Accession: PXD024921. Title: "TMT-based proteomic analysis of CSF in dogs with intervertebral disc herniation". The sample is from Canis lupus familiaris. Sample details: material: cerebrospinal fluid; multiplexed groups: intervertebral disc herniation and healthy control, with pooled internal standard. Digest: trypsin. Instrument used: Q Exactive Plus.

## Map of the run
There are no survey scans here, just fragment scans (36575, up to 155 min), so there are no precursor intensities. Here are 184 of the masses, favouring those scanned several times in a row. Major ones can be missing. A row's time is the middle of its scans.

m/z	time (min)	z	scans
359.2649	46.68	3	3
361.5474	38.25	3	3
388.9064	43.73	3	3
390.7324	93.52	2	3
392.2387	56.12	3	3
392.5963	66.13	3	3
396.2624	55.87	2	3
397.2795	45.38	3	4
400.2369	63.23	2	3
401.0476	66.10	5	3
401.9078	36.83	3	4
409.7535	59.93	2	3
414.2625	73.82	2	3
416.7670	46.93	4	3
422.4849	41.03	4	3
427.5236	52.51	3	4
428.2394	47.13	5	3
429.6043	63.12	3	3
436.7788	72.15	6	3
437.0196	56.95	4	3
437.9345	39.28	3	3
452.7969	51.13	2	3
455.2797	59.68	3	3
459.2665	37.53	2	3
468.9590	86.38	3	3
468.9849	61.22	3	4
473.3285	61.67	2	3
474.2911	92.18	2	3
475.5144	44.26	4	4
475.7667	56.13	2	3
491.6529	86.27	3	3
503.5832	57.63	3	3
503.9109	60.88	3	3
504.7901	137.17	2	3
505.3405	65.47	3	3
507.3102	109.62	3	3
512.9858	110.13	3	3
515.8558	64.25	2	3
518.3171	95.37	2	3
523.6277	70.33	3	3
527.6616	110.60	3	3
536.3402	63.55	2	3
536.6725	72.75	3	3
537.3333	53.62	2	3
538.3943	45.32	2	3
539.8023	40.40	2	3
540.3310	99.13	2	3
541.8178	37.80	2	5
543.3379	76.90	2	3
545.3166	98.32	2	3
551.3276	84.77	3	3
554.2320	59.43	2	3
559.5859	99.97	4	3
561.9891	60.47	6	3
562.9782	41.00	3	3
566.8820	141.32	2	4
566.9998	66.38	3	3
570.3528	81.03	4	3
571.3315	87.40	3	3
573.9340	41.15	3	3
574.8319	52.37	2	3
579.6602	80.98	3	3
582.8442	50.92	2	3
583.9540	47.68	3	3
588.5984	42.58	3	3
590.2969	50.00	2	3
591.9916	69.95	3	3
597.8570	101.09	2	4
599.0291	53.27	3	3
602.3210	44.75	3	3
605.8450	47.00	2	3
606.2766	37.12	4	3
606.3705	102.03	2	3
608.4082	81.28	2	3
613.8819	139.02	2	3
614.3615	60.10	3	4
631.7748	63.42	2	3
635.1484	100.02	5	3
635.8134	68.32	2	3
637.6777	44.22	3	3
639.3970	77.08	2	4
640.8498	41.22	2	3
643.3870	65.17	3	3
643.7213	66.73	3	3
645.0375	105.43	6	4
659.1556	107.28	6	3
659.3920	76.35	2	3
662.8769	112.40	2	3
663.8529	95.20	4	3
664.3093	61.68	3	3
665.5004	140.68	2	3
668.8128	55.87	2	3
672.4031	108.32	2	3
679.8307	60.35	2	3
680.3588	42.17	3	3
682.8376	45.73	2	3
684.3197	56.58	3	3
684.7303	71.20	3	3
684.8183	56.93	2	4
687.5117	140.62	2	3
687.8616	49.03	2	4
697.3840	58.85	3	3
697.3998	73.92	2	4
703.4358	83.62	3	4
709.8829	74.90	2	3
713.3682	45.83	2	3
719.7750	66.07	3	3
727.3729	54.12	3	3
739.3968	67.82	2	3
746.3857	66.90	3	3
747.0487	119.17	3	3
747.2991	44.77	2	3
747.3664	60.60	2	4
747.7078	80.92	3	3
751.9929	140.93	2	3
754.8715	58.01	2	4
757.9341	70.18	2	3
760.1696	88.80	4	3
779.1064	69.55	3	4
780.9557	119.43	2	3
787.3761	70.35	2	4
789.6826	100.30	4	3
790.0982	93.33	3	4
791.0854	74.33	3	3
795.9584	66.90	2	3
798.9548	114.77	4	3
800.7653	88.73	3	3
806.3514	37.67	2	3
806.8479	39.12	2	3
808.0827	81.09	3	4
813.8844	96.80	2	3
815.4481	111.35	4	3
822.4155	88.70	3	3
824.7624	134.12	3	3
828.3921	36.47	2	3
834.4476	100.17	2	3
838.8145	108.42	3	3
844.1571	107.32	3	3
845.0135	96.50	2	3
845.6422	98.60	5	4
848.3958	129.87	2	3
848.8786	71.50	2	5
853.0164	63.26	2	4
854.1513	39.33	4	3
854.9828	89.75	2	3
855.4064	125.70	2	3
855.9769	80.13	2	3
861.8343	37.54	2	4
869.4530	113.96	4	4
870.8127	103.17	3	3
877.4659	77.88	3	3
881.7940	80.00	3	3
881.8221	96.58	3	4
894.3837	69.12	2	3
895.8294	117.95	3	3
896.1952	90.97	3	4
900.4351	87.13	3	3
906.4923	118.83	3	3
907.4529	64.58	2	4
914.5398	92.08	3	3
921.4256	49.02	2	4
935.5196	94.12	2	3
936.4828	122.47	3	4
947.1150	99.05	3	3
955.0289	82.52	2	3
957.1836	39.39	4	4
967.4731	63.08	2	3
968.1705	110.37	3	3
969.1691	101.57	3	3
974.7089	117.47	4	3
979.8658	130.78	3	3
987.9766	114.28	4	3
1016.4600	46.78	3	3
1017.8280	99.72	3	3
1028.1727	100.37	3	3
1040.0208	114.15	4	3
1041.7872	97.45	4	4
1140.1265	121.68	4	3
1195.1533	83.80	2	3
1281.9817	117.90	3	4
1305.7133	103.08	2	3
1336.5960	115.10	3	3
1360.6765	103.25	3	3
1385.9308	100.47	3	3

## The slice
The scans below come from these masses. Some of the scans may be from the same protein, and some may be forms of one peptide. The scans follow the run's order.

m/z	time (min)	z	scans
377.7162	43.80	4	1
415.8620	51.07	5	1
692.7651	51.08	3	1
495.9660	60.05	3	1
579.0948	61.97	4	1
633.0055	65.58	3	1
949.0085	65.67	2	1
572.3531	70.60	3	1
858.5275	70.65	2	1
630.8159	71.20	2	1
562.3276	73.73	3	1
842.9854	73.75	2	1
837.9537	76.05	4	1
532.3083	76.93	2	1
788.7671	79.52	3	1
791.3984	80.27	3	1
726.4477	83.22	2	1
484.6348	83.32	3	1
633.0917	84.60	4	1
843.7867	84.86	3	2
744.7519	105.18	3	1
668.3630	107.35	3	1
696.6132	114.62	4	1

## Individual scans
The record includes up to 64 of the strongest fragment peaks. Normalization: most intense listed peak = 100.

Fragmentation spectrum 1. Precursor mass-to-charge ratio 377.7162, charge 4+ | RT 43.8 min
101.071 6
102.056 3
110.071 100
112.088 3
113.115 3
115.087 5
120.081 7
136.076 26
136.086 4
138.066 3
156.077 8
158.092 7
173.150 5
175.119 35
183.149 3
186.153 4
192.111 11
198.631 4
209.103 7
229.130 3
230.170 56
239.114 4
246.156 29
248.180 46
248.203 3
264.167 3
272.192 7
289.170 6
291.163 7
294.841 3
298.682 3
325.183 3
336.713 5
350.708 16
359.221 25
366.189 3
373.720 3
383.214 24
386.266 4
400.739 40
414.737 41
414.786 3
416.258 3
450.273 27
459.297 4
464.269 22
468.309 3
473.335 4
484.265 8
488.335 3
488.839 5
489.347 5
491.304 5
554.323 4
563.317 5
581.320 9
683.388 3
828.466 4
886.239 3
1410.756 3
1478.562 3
Peptide candidates: {"[+229.1629]-RWQQVPTHAR": 0.99}
From: Complement factor B (CFB, A0A8I3NLH3)
Matched peaks: 101.071 = imm(Q), 110.071 = imm(H), 112.088 = imm(R-NH3), 158.092 = y1-NH3, 175.119 = y1, 192.111 = y3^2, 209.103 = int HA, 229.130 = y2-NH3, 230.170 = intact tag, 239.114 = int TH, 246.156 = y2, 291.163 = y5^2, 350.708 = b3^2, 366.189 = y3-NH3, 383.214 = y3, 386.266 = b1, 414.737 = b4^2, 464.269 = b5^2, 484.265 = y4, 554.323 = b7-H2O^2, 563.317 = b7^2, 581.320 = y5, 683.388 = b3-NH3, 828.466 = b4

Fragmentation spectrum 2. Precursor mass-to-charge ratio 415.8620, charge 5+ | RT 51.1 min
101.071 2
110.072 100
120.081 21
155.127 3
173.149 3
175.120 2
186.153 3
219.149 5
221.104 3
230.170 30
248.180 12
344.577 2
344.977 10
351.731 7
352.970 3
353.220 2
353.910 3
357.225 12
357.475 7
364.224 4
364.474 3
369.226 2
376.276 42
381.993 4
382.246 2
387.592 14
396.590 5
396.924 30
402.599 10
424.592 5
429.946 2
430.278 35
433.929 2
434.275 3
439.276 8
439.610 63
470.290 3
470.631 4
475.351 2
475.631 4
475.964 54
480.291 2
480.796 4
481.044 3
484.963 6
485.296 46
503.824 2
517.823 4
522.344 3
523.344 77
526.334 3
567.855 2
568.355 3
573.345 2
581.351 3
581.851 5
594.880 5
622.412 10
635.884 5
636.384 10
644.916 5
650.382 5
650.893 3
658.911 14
Peptide candidates: {"[+229.1629]-K[+229.1629]DK[+229.1629]EQHVFK[+229.1629]": 0.98}
From: Complement factor B (CFB, A0A8I3NLH3)
Matched peaks: 101.071 = imm(Q), 110.072 = imm(H), 120.081 = imm(F), 230.170 = intact tag, 351.731 = b2^2, 353.910 = b3^3, 376.276 = y1, 396.924 = b4^3, 439.610 = b5^3, 485.296 = b6^3, 523.344 = y2, 594.880 = b4^2, 622.412 = y3, 658.911 = b5^2

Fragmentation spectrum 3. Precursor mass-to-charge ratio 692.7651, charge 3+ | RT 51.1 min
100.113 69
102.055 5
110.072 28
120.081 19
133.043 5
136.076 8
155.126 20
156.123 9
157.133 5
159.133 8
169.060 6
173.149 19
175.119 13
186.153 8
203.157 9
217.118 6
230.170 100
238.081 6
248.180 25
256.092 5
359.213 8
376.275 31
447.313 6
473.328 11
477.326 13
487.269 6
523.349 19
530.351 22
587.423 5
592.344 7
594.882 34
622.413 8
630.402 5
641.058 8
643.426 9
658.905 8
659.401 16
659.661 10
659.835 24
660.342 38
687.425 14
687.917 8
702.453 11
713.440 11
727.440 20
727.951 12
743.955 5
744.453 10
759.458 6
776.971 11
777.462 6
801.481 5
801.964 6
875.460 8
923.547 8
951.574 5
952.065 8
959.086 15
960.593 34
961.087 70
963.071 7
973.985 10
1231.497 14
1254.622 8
Peptide candidates: {"[+229.1629]-K[+229.1629]DK[+229.1629]EQHVFK[+229.1629] with an M+1 precursor": 0.99}
From: Complement factor B (CFB, A0A8I3NLH3)
Matched peaks: 102.055 = imm(E), 110.072 = imm(H), 120.081 = imm(F), 230.170 = intact tag, 376.275 = y1, 523.349 = y2, 530.351 = b3^2, 587.423 = b1, 594.882 = b4^2, 622.413 = y3, 658.905 = b5^2, 687.425 = y7^2, 702.453 = b2, 727.440 = b6^2, 759.458 = y4, 776.971 = b7^2

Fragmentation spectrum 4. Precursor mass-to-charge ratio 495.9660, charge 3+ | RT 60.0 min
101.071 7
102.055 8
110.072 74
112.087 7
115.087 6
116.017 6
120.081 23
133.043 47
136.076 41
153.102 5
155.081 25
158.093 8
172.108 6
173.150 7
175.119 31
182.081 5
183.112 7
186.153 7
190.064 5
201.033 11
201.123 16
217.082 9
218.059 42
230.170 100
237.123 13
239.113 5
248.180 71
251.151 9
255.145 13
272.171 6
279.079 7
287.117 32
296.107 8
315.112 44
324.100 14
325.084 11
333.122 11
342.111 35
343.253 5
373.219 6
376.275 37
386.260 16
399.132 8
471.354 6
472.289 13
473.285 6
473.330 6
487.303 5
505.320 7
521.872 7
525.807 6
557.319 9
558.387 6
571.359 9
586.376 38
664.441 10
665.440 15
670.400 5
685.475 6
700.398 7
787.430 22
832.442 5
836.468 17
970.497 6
Peptide candidates: {"IK[+229.1629]DISEVVTPR": 0.99}
From: Complement factor B (CFB, A0A8I3NLH3)
Matched peaks: 102.055 = imm(E), 112.087 = imm(R-NH3), 158.093 = y1-NH3, 175.119 = y1, 230.170 = intact tag, 255.145 = y2-NH3, 272.171 = y2, 373.219 = y3, 471.354 = b2, 472.289 = y4, 571.359 = y5, 586.376 = b3, 700.398 = y6, 787.430 = y7

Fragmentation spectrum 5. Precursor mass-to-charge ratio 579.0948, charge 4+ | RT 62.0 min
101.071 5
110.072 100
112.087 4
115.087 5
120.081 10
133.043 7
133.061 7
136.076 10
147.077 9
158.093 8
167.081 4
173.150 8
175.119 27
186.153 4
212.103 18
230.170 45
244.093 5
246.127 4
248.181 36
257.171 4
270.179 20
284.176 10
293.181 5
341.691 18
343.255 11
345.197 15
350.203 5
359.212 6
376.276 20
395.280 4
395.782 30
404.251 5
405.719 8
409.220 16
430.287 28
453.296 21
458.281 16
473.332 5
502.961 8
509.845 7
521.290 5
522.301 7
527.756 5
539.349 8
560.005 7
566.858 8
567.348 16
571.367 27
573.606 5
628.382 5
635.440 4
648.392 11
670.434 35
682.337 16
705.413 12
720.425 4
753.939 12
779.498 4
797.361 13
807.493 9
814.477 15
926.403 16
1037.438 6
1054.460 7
Peptide candidates: {"[+229.1629]-EVLVHPNYNIN[+0.9840]GK[+229.1629]K[+229.1629]": 0.95}
From: Complement factor B (CFB, A0A8I3NLH3)
Matched peaks: 110.072 = imm(H), 136.076 = imm(Y), 212.103 = int PN, 230.170 = intact tag, 359.212 = b1, 376.276 = y1, 395.782 = y3^2, 404.251 = b5^2, 430.287 = a2, 453.296 = y4^2, 458.281 = b2, 502.961 = y9^3, 566.858 = y6^2, 571.367 = b3, 648.392 = y7^2, 670.434 = b4, 705.413 = y8^2, 753.939 = y9^2, 779.498 = a5, 807.493 = b5

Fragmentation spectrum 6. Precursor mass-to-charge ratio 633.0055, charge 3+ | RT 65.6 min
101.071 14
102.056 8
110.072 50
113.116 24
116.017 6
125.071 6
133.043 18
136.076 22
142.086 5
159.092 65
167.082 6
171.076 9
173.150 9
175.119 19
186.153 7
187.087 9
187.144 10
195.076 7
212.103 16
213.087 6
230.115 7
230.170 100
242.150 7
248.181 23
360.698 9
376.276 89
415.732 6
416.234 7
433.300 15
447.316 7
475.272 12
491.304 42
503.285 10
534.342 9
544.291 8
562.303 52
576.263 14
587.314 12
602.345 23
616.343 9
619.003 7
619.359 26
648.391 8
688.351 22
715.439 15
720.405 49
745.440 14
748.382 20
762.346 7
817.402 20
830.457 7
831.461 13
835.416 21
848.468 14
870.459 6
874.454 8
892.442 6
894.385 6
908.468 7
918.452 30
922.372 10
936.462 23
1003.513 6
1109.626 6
Peptide candidates: {"[+229.1629]-STGSWSTLQTQDK[+229.1629]": 0.99}
From: Complement factor B (CFB, A0A8I3NLH3)
Matched peaks: 101.071 = imm(Q), 159.092 = imm(W), 212.103 = int QT-H2O, 230.115 = int QT, 230.170 = intact tag, 242.150 = int LQ, 376.276 = y1, 415.732 = y5-H2O^2, 475.272 = b3, 491.304 = y2, 544.291 = b4-H2O, 562.303 = b4, 619.359 = y3, 720.405 = y4, 748.382 = b5, 817.402 = b6-H2O, 830.457 = y5-H2O, 835.416 = b6, 848.468 = y5, 908.468 = a7, 918.452 = b7-H2O, 936.462 = b7

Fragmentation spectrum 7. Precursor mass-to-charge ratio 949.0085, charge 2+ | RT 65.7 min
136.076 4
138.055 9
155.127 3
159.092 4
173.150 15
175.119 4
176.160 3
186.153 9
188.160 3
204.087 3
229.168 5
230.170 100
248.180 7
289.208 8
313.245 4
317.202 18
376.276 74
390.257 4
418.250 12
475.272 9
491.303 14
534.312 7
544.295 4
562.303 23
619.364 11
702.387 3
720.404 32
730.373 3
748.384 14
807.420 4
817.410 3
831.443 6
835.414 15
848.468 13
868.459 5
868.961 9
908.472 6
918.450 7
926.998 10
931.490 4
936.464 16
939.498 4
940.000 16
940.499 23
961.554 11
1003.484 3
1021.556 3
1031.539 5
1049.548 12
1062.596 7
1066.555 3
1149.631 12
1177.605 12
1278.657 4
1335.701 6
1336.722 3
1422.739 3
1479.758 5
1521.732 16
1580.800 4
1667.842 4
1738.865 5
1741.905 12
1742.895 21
Same neutral mass as scan 6, at another charge and at about the same time. Recurring here: that scan's b5, b6, b7, y1, y2, y3, y4 and y5.
Peptide candidates: {"[+229.1629]-STGSWSTLQTQDK[+229.1629]": 0.99}
From: Complement factor B (CFB, A0A8I3NLH3)
Matched peaks: 159.092 = imm(W), 230.170 = intact tag, 289.208 = a1, 317.202 = b1, 376.276 = y1, 390.257 = a2, 418.250 = b2, 475.272 = b3, 491.303 = y2, 534.312 = a4, 544.295 = b4-H2O, 562.303 = b4, 619.364 = y3, 720.404 = y4, 730.373 = b5-H2O, 748.384 = b5, 807.420 = a6, 817.410 = b6-H2O, 831.443 = y5-NH3, 835.414 = b6, 848.468 = y5, 908.472 = a7, 918.450 = b7-H2O, 936.464 = b7, 940.000 = prec-H2O^2, 940.499 = prec-NH3^2, 961.554 = y6, 1021.556 = a8, 1031.539 = b8-H2O, 1049.548 = b8, 1062.596 = y7, 1149.631 = y8, 1177.605 = b9, 1278.657 = b10, 1335.701 = y9, 1422.739 = y10, 1479.758 = y11, 1521.732 = b12, 1580.800 = y12

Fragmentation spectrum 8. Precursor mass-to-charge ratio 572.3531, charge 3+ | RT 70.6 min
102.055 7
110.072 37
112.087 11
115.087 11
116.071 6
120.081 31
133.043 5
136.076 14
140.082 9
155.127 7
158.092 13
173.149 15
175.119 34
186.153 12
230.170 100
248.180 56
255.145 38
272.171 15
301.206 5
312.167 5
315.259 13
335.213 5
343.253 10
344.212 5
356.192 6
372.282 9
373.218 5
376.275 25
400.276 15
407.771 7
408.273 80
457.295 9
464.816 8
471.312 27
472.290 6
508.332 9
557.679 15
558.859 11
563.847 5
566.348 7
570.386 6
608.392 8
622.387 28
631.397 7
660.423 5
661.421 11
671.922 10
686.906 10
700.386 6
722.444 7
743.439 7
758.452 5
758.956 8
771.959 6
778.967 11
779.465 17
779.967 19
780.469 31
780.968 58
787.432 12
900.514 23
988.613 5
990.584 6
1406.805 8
Relative to scan 4, this peptide measures about 229.16 Da heavier. Recurring here: scan 4's y1, y2, y3, y4 and y7.
Peptide candidates: {"[+229.1629]-IK[+229.1629]DISEVVTPR": 0.99}
From: Complement factor B (CFB, A0A8I3NLH3)
Matched peaks: 102.055 = imm(E), 112.087 = imm(R-NH3), 158.092 = y1-NH3, 175.119 = y1, 230.170 = intact tag, 255.145 = y2-NH3, 272.171 = y2, 315.259 = a1, 343.253 = b1, 356.192 = y3-NH3, 373.218 = y3, 408.273 = b3^2, 464.816 = b4^2, 472.290 = y4, 508.332 = b5^2, 563.847 = b6-H2O^2, 566.348 = prec-H2O^3, 622.387 = b7^2, 671.922 = b8^2, 686.906 = y10^2, 722.444 = b9^2, 787.432 = y7, 900.514 = y8

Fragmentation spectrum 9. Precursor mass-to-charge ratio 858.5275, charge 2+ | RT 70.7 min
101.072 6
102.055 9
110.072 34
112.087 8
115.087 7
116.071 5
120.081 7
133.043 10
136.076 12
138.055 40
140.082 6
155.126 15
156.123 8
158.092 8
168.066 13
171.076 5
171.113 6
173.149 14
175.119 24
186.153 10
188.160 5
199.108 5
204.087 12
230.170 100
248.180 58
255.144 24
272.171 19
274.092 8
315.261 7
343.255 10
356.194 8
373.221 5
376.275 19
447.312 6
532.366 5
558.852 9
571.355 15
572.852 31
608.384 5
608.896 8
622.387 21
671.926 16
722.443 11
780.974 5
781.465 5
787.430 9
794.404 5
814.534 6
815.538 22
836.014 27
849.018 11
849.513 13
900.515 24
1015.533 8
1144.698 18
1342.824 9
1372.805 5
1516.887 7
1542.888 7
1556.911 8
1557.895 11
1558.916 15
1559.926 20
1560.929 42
Peptide candidates: {"[+229.1629]-IK[+229.1629]DISEVVTPR with an M+1 precursor": 0.99}
From: Complement factor B (CFB, A0A8I3NLH3)
Matched peaks: 102.055 = imm(E), 112.087 = imm(R-NH3), 158.092 = y1-NH3, 175.119 = y1, 230.170 = intact tag, 255.144 = y2-NH3, 272.171 = y2, 315.261 = a1, 343.255 = b1, 356.194 = y3-NH3, 373.221 = y3, 571.355 = y5, 572.852 = b6^2, 622.387 = b7^2, 671.926 = b8^2, 722.443 = b9^2, 787.430 = y7, 815.538 = b3, 849.018 = prec-H2O^2, 849.513 = prec-NH3^2, 900.515 = y8, 1015.533 = y9, 1144.698 = b6, 1342.824 = b8, 1372.805 = y10

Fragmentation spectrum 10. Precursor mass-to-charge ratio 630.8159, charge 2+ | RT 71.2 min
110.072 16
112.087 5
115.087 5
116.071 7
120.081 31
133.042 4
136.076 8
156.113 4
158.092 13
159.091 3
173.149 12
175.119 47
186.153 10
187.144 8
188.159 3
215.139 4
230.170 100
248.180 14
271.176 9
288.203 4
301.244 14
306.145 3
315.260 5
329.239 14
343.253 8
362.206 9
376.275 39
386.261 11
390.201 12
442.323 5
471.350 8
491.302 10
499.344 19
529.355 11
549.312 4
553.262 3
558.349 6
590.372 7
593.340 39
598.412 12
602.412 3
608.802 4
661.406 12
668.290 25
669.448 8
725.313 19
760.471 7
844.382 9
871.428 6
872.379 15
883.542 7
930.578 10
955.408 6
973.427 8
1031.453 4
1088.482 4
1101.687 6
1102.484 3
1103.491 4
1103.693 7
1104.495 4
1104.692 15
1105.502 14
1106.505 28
Peptide candidates: {"[+229.1629]-C[+57.0215]YDGFTLR": 0.99}
From: Complement factor B (CFB, A0A8I3NLH3)
Matched peaks: 112.087 = imm(R-NH3), 120.081 = imm(F), 133.042 = imm(C(cam)), 136.076 = imm(Y), 158.092 = y1-NH3, 175.119 = y1, 230.170 = intact tag, 271.176 = y2-NH3, 288.203 = y2, 306.145 = int GFT, 362.206 = a1, 390.201 = b1, 553.262 = b2, 593.340 = y5, 668.290 = b3, 725.313 = b4, 844.382 = a5, 871.428 = y7, 872.379 = b5, 955.408 = b6-H2O, 973.427 = b6
Apparently also in the isolation window: [+229.1629]-VGLVAVDK[+229.1629] (2+), giving 376.275 = y1, 386.261 = b2, 491.302 = y2, 499.344 = b3, 590.372 = y3, 598.412 = b4, 661.406 = y4, 669.448 = b5, 760.471 = y5, 883.542 = b7, 930.578 = y7

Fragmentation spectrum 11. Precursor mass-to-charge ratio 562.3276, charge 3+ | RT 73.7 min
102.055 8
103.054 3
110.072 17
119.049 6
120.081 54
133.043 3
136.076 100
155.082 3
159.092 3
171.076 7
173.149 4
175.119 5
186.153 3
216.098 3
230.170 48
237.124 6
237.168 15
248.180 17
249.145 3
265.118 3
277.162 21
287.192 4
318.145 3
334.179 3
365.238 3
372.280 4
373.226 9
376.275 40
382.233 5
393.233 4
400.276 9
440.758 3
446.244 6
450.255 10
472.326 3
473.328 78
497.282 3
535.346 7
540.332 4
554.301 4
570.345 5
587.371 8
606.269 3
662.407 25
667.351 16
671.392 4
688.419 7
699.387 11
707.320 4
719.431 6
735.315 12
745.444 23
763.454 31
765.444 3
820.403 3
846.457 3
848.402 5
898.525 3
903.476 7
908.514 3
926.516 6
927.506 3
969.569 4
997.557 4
Peptide candidates: {"[+229.1629]-YGLVTYATNPK[+229.1629]": 0.99}
From: Complement factor B (CFB, A0A8I3NLH3)
Matched peaks: 136.076 = imm(Y), 216.098 = int TN, 230.170 = intact tag, 237.124 = int TY-CO, 237.168 = y2^2, 265.118 = int TY, 365.238 = a1, 376.275 = y1, 393.233 = b1, 450.255 = b2, 473.328 = y2, 535.346 = a3, 570.345 = y3-NH3, 587.371 = y3, 662.407 = b4, 671.392 = y4-NH3, 688.419 = y4, 745.444 = b5-H2O, 763.454 = b5, 898.525 = a6, 908.514 = b6-H2O, 926.516 = b6, 997.557 = b7

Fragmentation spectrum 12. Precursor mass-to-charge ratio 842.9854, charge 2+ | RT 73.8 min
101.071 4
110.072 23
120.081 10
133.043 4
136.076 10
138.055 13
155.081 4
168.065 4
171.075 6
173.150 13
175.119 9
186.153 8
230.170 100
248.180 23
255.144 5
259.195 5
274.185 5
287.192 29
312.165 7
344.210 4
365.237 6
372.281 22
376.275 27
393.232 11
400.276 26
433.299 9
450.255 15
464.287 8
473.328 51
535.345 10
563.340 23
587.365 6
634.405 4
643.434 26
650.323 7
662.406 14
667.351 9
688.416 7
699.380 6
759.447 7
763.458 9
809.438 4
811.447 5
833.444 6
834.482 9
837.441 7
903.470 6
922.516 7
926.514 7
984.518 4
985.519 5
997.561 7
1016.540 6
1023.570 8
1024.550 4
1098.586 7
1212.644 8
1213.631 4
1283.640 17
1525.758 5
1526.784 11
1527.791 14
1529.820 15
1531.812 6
The same neutral mass as scan 11, in a different charge state and at about the same time. The peaks in common include scan 11's b4, b5, b6, b7, y1, y2, y3 and y4.
Peptide candidates: {"[+229.1629]-YGLVTYATNPK[+229.1629]": 0.99}
From: Complement factor B (CFB, A0A8I3NLH3)
Matched peaks: 136.076 = imm(Y), 230.170 = intact tag, 365.237 = a1, 376.275 = y1, 393.232 = b1, 450.255 = b2, 473.328 = y2, 535.345 = a3, 563.340 = b3, 587.365 = y3, 662.406 = b4, 688.416 = y4, 759.447 = y5, 763.458 = b5, 834.482 = prec-NH3^2, 922.516 = y6, 926.514 = b6, 997.561 = b7, 1023.570 = y7, 1098.586 = b8, 1212.644 = b9

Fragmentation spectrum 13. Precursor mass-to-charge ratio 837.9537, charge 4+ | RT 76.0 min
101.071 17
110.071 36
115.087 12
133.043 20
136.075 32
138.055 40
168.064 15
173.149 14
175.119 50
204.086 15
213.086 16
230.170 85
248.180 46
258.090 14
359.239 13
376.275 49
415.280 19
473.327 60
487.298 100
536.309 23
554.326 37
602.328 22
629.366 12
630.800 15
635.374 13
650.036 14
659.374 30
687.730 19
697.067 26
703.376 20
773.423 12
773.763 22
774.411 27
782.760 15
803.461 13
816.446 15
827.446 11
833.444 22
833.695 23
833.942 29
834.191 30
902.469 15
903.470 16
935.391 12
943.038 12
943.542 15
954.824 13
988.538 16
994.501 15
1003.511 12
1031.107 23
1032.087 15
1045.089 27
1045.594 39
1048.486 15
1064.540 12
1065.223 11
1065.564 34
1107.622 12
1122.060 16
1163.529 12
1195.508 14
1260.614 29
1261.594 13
Peptide candidates: {"[+229.1629]-K[+229.1629]LEYDQTLRPIC[+57.0215]LPC[+57.0215]TQATN[+0.9840]QALR": 0.98}
From: Complement factor B (CFB, A0A8I3NLH3)
Matched peaks: 101.071 = imm(Q), 133.043 = imm(C(cam)), 136.075 = imm(Y), 175.119 = y1, 230.170 = intact tag, 258.090 = int PC[+57.0215], 359.239 = y3, 415.280 = b3^2, 487.298 = y4, 554.326 = b5^2, 602.328 = y5, 630.800 = y11^2, 659.374 = b12^3, 697.067 = b13^3, 703.376 = y6, 774.411 = y7, 782.760 = b15^3, 803.461 = b9^2, 816.446 = b16^3, 833.444 = prec-H2O^4, 833.695 = prec-NH3^4, 833.942 = prec-NH3^4 13C, 834.191 = prec-NH3^4 13C2, 902.469 = y8, 903.470 = y8 13C, 954.824 = b20^3, 988.538 = b12^2, 1003.511 = y9, 1045.089 = b13^2, 1045.594 = b13^2 13C, 1163.529 = y10, 1260.614 = y11

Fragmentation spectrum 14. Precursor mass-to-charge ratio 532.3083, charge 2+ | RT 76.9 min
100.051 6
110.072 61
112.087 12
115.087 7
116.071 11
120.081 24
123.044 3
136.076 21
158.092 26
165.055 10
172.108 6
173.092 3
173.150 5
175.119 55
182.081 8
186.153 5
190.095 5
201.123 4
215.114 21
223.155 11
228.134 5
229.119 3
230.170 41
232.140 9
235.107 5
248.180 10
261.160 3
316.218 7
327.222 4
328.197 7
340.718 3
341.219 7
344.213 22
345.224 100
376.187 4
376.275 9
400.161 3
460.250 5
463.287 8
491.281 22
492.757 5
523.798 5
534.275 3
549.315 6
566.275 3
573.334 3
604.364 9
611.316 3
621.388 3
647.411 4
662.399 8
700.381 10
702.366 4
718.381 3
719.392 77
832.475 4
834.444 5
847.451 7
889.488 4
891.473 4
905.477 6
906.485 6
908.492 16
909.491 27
Peptide candidates: {"[+229.1629]-NFLDIGR": 0.99}
From: Complement factor B (CFB, A0A8I3NLH3)
Matched peaks: 112.087 = imm(R-NH3), 120.081 = imm(F), 158.092 = y1-NH3, 175.119 = y1, 201.123 = int LD-CO, 215.114 = y2-NH3, 229.119 = int LD, 230.170 = intact tag, 232.140 = y2, 261.160 = int FL, 316.218 = a1, 328.197 = y3-NH3, 344.213 = b1, 345.224 = y3, 376.187 = int FLD, 460.250 = y4, 463.287 = a2, 491.281 = b2, 523.798 = prec-NH3^2, 573.334 = y5, 604.364 = b3, 702.366 = b4-NH3, 719.392 = b4, 832.475 = b5, 889.488 = b6

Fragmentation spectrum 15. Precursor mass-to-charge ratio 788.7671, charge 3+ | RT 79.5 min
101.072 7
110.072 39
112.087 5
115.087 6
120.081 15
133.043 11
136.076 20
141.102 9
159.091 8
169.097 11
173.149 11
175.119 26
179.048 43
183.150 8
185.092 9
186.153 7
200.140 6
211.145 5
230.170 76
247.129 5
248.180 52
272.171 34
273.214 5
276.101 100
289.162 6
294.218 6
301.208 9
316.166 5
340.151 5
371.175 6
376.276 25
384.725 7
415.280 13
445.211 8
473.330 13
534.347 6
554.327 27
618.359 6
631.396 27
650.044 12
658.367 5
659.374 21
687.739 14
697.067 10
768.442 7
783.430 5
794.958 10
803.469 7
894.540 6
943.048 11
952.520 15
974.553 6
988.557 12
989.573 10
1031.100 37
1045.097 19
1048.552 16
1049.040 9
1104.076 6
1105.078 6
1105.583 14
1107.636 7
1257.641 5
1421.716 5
Relative to scan 13, the neutral mass is about 984.51 Da lighter. The peaks in common include that scan's b3^2, b5^2, b9^2, b12^2 and b13^2. Moved by the same mass: that scan's y11 to 276.101 (y2 here).
Peptide candidates: {"[+229.1629]-K[+229.1629]LEYDQTLRPIC[+57.0215]LPC[+57.0215]": 0.99}
From: Complement factor B (CFB, A0A8I3NLH3)
Matched peaks: 101.072 = imm(Q), 112.087 = imm(R-NH3), 133.043 = imm(C(cam)), 136.076 = imm(Y), 179.048 = y1, 230.170 = intact tag, 276.101 = y2, 294.218 = b1^2, 371.175 = y3-H2O, 415.280 = b3^2, 554.327 = b5^2, 618.359 = b6^2, 794.958 = b9-NH3^2, 803.469 = b9^2, 988.557 = b12^2, 1045.097 = b13^2, 1107.636 = b5, 1257.641 = y10

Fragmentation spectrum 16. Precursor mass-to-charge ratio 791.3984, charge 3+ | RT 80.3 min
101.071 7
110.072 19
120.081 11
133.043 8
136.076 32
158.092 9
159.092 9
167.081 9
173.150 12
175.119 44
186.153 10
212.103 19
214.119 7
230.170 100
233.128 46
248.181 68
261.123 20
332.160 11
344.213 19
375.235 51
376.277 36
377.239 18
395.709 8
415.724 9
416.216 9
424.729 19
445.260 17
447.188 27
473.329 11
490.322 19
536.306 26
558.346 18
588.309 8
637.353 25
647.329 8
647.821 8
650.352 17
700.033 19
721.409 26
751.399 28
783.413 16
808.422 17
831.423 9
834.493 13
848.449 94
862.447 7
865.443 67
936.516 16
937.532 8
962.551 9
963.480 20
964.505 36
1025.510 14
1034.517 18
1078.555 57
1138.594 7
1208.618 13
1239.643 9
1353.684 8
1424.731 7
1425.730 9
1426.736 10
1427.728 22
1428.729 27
Peptide candidates: {"[+229.1629]-FLC[+57.0215]TGGVNPYADPNTC[+57.0215]K[+229.1629]": 0.99}
From: Complement factor B (CFB, A0A8I3NLH3)
Matched peaks: 120.081 = imm(F), 133.043 = imm(C(cam)), 136.076 = imm(Y), 212.103 = int NP, 214.119 = int VN, 230.170 = intact tag, 233.128 = int PY-CO, 261.123 = int PY, 332.160 = int PYA, 376.277 = y1, 377.239 = b1, 415.724 = y5-H2O^2, 416.216 = y5-NH3^2, 424.729 = y5^2, 447.188 = int PYAD, 490.322 = b2, 536.306 = y2, 637.353 = y3, 647.821 = y9^2, 650.352 = b3, 751.399 = b4, 808.422 = b5, 831.423 = y5-NH3, 848.449 = y5, 865.443 = b6, 936.516 = a7, 963.480 = y6, 964.505 = b7, 1034.517 = y7, 1078.555 = b8

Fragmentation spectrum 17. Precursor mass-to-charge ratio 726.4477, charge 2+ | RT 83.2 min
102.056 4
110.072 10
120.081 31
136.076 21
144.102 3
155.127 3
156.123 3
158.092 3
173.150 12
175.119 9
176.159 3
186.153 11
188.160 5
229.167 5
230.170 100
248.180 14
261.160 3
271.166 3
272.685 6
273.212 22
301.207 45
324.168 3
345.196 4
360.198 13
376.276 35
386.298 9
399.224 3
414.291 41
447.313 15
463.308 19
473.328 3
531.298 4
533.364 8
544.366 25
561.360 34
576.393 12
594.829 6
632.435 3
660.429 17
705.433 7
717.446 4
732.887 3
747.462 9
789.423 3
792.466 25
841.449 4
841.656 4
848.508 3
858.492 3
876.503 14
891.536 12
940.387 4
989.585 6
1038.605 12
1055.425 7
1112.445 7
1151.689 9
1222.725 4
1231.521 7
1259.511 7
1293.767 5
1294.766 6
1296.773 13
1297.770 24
Peptide candidates: {"[+229.1629]-ALFVSELSK[+229.1629]": 0.99}
From: Complement factor B (CFB, A0A8I3NLH3)
Matched peaks: 102.056 = imm(E), 120.081 = imm(F), 230.170 = intact tag, 261.160 = int LF, 273.212 = a1, 301.207 = b1, 376.276 = y1, 386.298 = a2, 414.291 = b2, 463.308 = y2, 533.364 = a3, 561.360 = b3, 576.393 = y3, 632.435 = a4, 660.429 = b4, 705.433 = y4, 717.446 = prec-H2O^2, 747.462 = b5, 792.466 = y5, 848.508 = a6, 858.492 = b6-H2O, 876.503 = b6, 891.536 = y6, 989.585 = b7, 1038.605 = y7, 1151.689 = y8

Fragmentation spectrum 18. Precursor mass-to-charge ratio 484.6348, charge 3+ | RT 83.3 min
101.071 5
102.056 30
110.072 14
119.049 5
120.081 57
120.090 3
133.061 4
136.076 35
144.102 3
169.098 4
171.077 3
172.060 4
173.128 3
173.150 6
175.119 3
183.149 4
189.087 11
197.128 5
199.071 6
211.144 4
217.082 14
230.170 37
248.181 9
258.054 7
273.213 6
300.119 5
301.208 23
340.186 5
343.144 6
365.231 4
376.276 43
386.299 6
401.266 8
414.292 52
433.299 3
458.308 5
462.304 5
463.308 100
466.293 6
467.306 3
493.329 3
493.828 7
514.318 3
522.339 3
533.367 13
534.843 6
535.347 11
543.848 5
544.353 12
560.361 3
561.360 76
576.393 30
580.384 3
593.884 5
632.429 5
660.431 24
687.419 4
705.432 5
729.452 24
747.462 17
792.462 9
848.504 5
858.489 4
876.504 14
The same neutral mass as scan 17, in a different charge state and at about the same time. Shared peaks include that scan's b4, b5, b6, y1, y2, y3, y4 and y5.
Peptide candidates: {"[+229.1629]-ALFVSELSK[+229.1629]": 0.99}
From: Complement factor B (CFB, A0A8I3NLH3)
Matched peaks: 102.056 = imm(E), 120.081 = imm(F), 189.087 = int SE-CO, 199.071 = int SE-H2O, 217.082 = int SE, 230.170 = intact tag, 273.213 = a1, 301.208 = b1, 376.276 = y1, 386.299 = a2, 414.292 = b2, 463.308 = y2, 533.367 = a3, 561.360 = b3, 576.393 = y3, 632.429 = a4, 660.431 = b4, 687.419 = y4-H2O, 705.432 = y4, 729.452 = b5-H2O, 747.462 = b5, 792.462 = y5, 848.504 = a6, 858.489 = b6-H2O, 876.504 = b6

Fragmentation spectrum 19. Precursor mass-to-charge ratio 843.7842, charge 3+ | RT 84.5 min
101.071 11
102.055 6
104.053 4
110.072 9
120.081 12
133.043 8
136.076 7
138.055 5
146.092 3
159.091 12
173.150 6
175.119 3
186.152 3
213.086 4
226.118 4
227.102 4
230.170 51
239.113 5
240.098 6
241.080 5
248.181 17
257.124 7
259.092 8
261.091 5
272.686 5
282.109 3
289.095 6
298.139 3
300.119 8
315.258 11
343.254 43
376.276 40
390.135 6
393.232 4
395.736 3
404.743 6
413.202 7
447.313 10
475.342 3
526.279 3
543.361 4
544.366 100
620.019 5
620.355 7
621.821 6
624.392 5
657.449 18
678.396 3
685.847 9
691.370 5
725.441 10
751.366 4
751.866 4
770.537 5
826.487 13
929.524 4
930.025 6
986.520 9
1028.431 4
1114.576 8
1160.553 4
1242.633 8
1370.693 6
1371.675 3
Peptide candidates: {"[+229.1629]-LPPSTTC[+57.0215]QQQMEELLPAK[+229.1629]": 0.99}
From: Complement factor B (CFB, A0A8I3NLH3)
Matched peaks: 101.071 = imm(Q), 102.055 = imm(E), 104.053 = imm(M), 133.043 = imm(C(cam)), 230.170 = intact tag, 241.080 = int EE-H2O, 257.124 = int QQ, 259.092 = int EE, 261.091 = int ME, 272.686 = y3^2, 289.095 = int C[+57.0215]Q, 315.258 = a1, 343.254 = b1, 376.276 = y1, 390.135 = int MEE, 447.313 = y2, 544.366 = y3, 624.392 = b4, 657.449 = y4, 725.441 = b5, 770.537 = y5, 826.487 = b6, 986.520 = b7, 1114.576 = b8, 1242.633 = b9, 1370.693 = b10

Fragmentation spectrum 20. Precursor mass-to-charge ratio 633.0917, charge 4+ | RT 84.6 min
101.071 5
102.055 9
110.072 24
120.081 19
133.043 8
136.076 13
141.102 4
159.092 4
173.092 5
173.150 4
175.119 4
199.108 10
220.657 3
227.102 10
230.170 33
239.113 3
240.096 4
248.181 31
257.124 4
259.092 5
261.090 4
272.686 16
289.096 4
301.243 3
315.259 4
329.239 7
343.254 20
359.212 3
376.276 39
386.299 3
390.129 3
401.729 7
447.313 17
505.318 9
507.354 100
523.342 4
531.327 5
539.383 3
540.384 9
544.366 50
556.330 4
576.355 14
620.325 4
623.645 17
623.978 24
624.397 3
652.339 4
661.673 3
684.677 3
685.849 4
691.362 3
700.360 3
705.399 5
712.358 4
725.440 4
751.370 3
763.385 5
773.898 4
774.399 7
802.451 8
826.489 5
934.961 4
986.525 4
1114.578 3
Same neutral mass as scan 19, in a different charge state and at about the same time. Recurring here: scan 19's b5, b6, b7, b8, y1, y2, y3 and y3^2.
Peptide candidates: {"[+229.1629]-LPPSTTC[+57.0215]QQQMEELLPAK[+229.1629]": 0.99}
From: Complement factor B (CFB, A0A8I3NLH3)
Matched peaks: 101.071 = imm(Q), 102.055 = imm(E), 133.043 = imm(C(cam)), 230.170 = intact tag, 272.686 = y3^2, 315.259 = a1, 343.254 = b1, 376.276 = y1, 447.313 = y2, 544.366 = y3, 624.397 = b4, 725.440 = b5, 826.489 = b6, 986.525 = b7, 1114.578 = b8

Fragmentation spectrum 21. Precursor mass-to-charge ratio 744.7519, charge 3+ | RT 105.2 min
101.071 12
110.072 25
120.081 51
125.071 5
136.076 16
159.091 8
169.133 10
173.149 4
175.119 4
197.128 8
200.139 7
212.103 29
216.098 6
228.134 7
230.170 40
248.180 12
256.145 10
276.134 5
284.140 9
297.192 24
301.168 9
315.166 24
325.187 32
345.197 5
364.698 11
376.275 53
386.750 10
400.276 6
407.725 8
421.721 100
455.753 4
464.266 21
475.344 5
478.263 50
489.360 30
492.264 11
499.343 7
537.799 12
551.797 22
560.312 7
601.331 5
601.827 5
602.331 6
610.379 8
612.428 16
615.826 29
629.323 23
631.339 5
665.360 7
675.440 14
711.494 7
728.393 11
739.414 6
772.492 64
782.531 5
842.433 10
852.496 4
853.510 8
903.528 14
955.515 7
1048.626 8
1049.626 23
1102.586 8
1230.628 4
Peptide candidates: {"[+229.1629]-DFHVNLFQVMPWLK[+229.1629]": 0.99}
From: Complement factor B (CFB, A0A8I3NLH3)
Matched peaks: 101.071 = imm(Q), 110.072 = imm(H), 120.081 = imm(F), 159.091 = imm(W), 200.139 = int NL-CO, 228.134 = int NL, 230.170 = intact tag, 256.145 = int PW-CO, 276.134 = int FQ, 284.140 = int PW, 315.166 = b3^2, 345.197 = b1, 364.698 = b4^2, 376.275 = y1, 386.750 = y4^2, 421.721 = b5^2, 464.266 = a2, 478.263 = b6^2, 489.360 = y2, 492.264 = b2, 551.797 = b7^2, 601.331 = a3, 615.826 = b8^2, 629.323 = b3, 665.360 = b9^2, 675.440 = y3, 728.393 = b4, 772.492 = y4, 842.433 = b5, 903.528 = y5, 955.515 = b6, 1102.586 = b7

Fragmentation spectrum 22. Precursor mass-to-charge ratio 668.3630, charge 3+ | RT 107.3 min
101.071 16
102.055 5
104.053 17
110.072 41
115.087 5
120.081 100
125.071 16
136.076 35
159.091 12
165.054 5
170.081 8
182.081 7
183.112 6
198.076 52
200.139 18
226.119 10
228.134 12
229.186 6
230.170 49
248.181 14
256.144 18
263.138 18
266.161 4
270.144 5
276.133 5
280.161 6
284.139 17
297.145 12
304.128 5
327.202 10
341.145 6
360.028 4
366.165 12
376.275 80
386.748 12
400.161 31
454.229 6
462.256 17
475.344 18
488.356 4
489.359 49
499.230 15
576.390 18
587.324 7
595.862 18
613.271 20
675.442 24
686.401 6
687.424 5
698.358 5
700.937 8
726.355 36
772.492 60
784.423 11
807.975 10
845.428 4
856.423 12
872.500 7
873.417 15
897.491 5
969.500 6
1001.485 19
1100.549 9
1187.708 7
Relative to scan 21, the neutral mass is about 229.17 Da lighter. Recurring here: that scan's y1, y2, y3, y4 and y4^2. Shifted by that mass: that scan's b3 to 400.161, b4 to 499.230, b5 to 613.271, b6 to 726.355, b7 to 873.417.
Peptide candidates: {"DFHVNLFQVMPWLK[+229.1629]": 0.99}
From: Complement factor B (CFB, A0A8I3NLH3)
Matched peaks: 101.071 = imm(Q), 104.053 = imm(M), 110.072 = imm(H), 120.081 = imm(F), 159.091 = imm(W), 200.139 = int NL-CO, 228.134 = int NL, 230.170 = intact tag, 256.144 = int PW-CO, 276.133 = int FQ, 284.139 = int PW, 327.202 = int VNL, 376.275 = y1, 386.748 = y4^2, 400.161 = b3, 489.359 = y2, 499.230 = b4, 613.271 = b5, 675.442 = y3, 698.358 = a6, 726.355 = b6, 772.492 = y4, 845.428 = a7, 873.417 = b7, 1001.485 = b8, 1100.549 = b9

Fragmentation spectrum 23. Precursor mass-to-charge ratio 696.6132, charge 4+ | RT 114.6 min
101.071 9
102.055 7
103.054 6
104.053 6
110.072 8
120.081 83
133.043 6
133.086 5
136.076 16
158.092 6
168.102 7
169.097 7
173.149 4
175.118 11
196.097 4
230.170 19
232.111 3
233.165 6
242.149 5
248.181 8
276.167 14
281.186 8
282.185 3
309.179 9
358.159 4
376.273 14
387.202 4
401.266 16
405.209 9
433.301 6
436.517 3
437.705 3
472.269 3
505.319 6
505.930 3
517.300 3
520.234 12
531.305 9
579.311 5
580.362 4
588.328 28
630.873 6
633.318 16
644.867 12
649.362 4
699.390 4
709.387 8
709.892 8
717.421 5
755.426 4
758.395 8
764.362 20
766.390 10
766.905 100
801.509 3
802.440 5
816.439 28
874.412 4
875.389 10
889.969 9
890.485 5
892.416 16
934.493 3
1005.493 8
Peptide candidates: {"[+229.1629]-VK[+229.1629]DMENLEDVFIQMLDETR": 0.99}
From: Complement factor B (CFB, A0A8I3NLH3)
Matched peaks: 101.071 = imm(Q), 102.055 = imm(E), 104.053 = imm(M), 120.081 = imm(F), 158.092 = y1-NH3, 175.118 = y1, 230.170 = intact tag, 242.149 = int IQ, 276.167 = y2, 358.159 = int LED, 387.202 = y3-H2O, 401.266 = b3^2, 405.209 = y3, 437.705 = y7-H2O^2, 520.234 = y4, 531.305 = b5^2, 588.328 = b6^2, 633.318 = y5, 644.867 = b7^2, 709.387 = b8^2, 709.892 = b8^2 13C, 758.395 = b9-NH3^2, 764.362 = y6, 766.905 = b9^2, 801.509 = b3, 816.439 = b10^2, 874.412 = y7-H2O, 875.389 = y7-NH3, 889.969 = b11^2, 892.416 = y7, 1005.493 = y8

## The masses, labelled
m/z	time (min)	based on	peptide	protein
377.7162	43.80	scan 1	[+229.1629]-RWQQVPTHAR	CFB
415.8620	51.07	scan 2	[+229.1629]-K[+229.1629]DK[+229.1629]EQHVFK[+229.1629]	CFB
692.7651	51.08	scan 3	[+229.1629]-K[+229.1629]DK[+229.1629]EQHVFK[+229.1629] with an M+1 precursor	CFB
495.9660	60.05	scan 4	IK[+229.1629]DISEVVTPR	CFB
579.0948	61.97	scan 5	[+229.1629]-EVLVHPNYNIN[+0.9840]GK[+229.1629]K[+229.1629]	CFB
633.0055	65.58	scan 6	[+229.1629]-STGSWSTLQTQDK[+229.1629]	CFB
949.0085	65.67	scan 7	[+229.1629]-STGSWSTLQTQDK[+229.1629]	CFB
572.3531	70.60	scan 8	[+229.1629]-IK[+229.1629]DISEVVTPR	CFB
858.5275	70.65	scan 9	[+229.1629]-IK[+229.1629]DISEVVTPR with an M+1 precursor	CFB
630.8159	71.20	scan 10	[+229.1629]-C[+57.0215]YDGFTLR	CFB
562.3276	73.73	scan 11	[+229.1629]-YGLVTYATNPK[+229.1629]	CFB
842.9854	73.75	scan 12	[+229.1629]-YGLVTYATNPK[+229.1629]	CFB
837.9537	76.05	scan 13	[+229.1629]-K[+229.1629]LEYDQTLRPIC[+57.0215]LPC[+57.0215]TQATN[+0.9840]QALR	CFB
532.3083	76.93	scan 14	[+229.1629]-NFLDIGR	CFB
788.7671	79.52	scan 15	[+229.1629]-K[+229.1629]LEYDQTLRPIC[+57.0215]LPC[+57.0215]	CFB
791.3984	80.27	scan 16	[+229.1629]-FLC[+57.0215]TGGVNPYADPNTC[+57.0215]K[+229.1629]	CFB
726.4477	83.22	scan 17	[+229.1629]-ALFVSELSK[+229.1629]	CFB
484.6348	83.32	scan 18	[+229.1629]-ALFVSELSK[+229.1629]	CFB
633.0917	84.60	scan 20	[+229.1629]-LPPSTTC[+57.0215]QQQMEELLPAK[+229.1629]	CFB
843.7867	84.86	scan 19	[+229.1629]-LPPSTTC[+57.0215]QQQMEELLPAK[+229.1629]	CFB
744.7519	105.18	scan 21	[+229.1629]-DFHVNLFQVMPWLK[+229.1629]	CFB
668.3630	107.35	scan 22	DFHVNLFQVMPWLK[+229.1629]	CFB
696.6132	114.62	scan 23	[+229.1629]-VK[+229.1629]DMENLEDVFIQMLDETR	CFB

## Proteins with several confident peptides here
- Scans 1, 2, 3, 4, 5, 6, 7, 8, 9, 10, 11, 12, 13, 14, 15, 16, 17, 18, 19, 20, 21, 22 and 23: 15 peptides of Complement factor B (CFB, A0A8I3NLH3). These scans cover residues 78-90, 131-138, 309-319, 407-413, 446-473, 551-564, 584-625, 629-637, 672-699 and 733-756 of its 767 residues.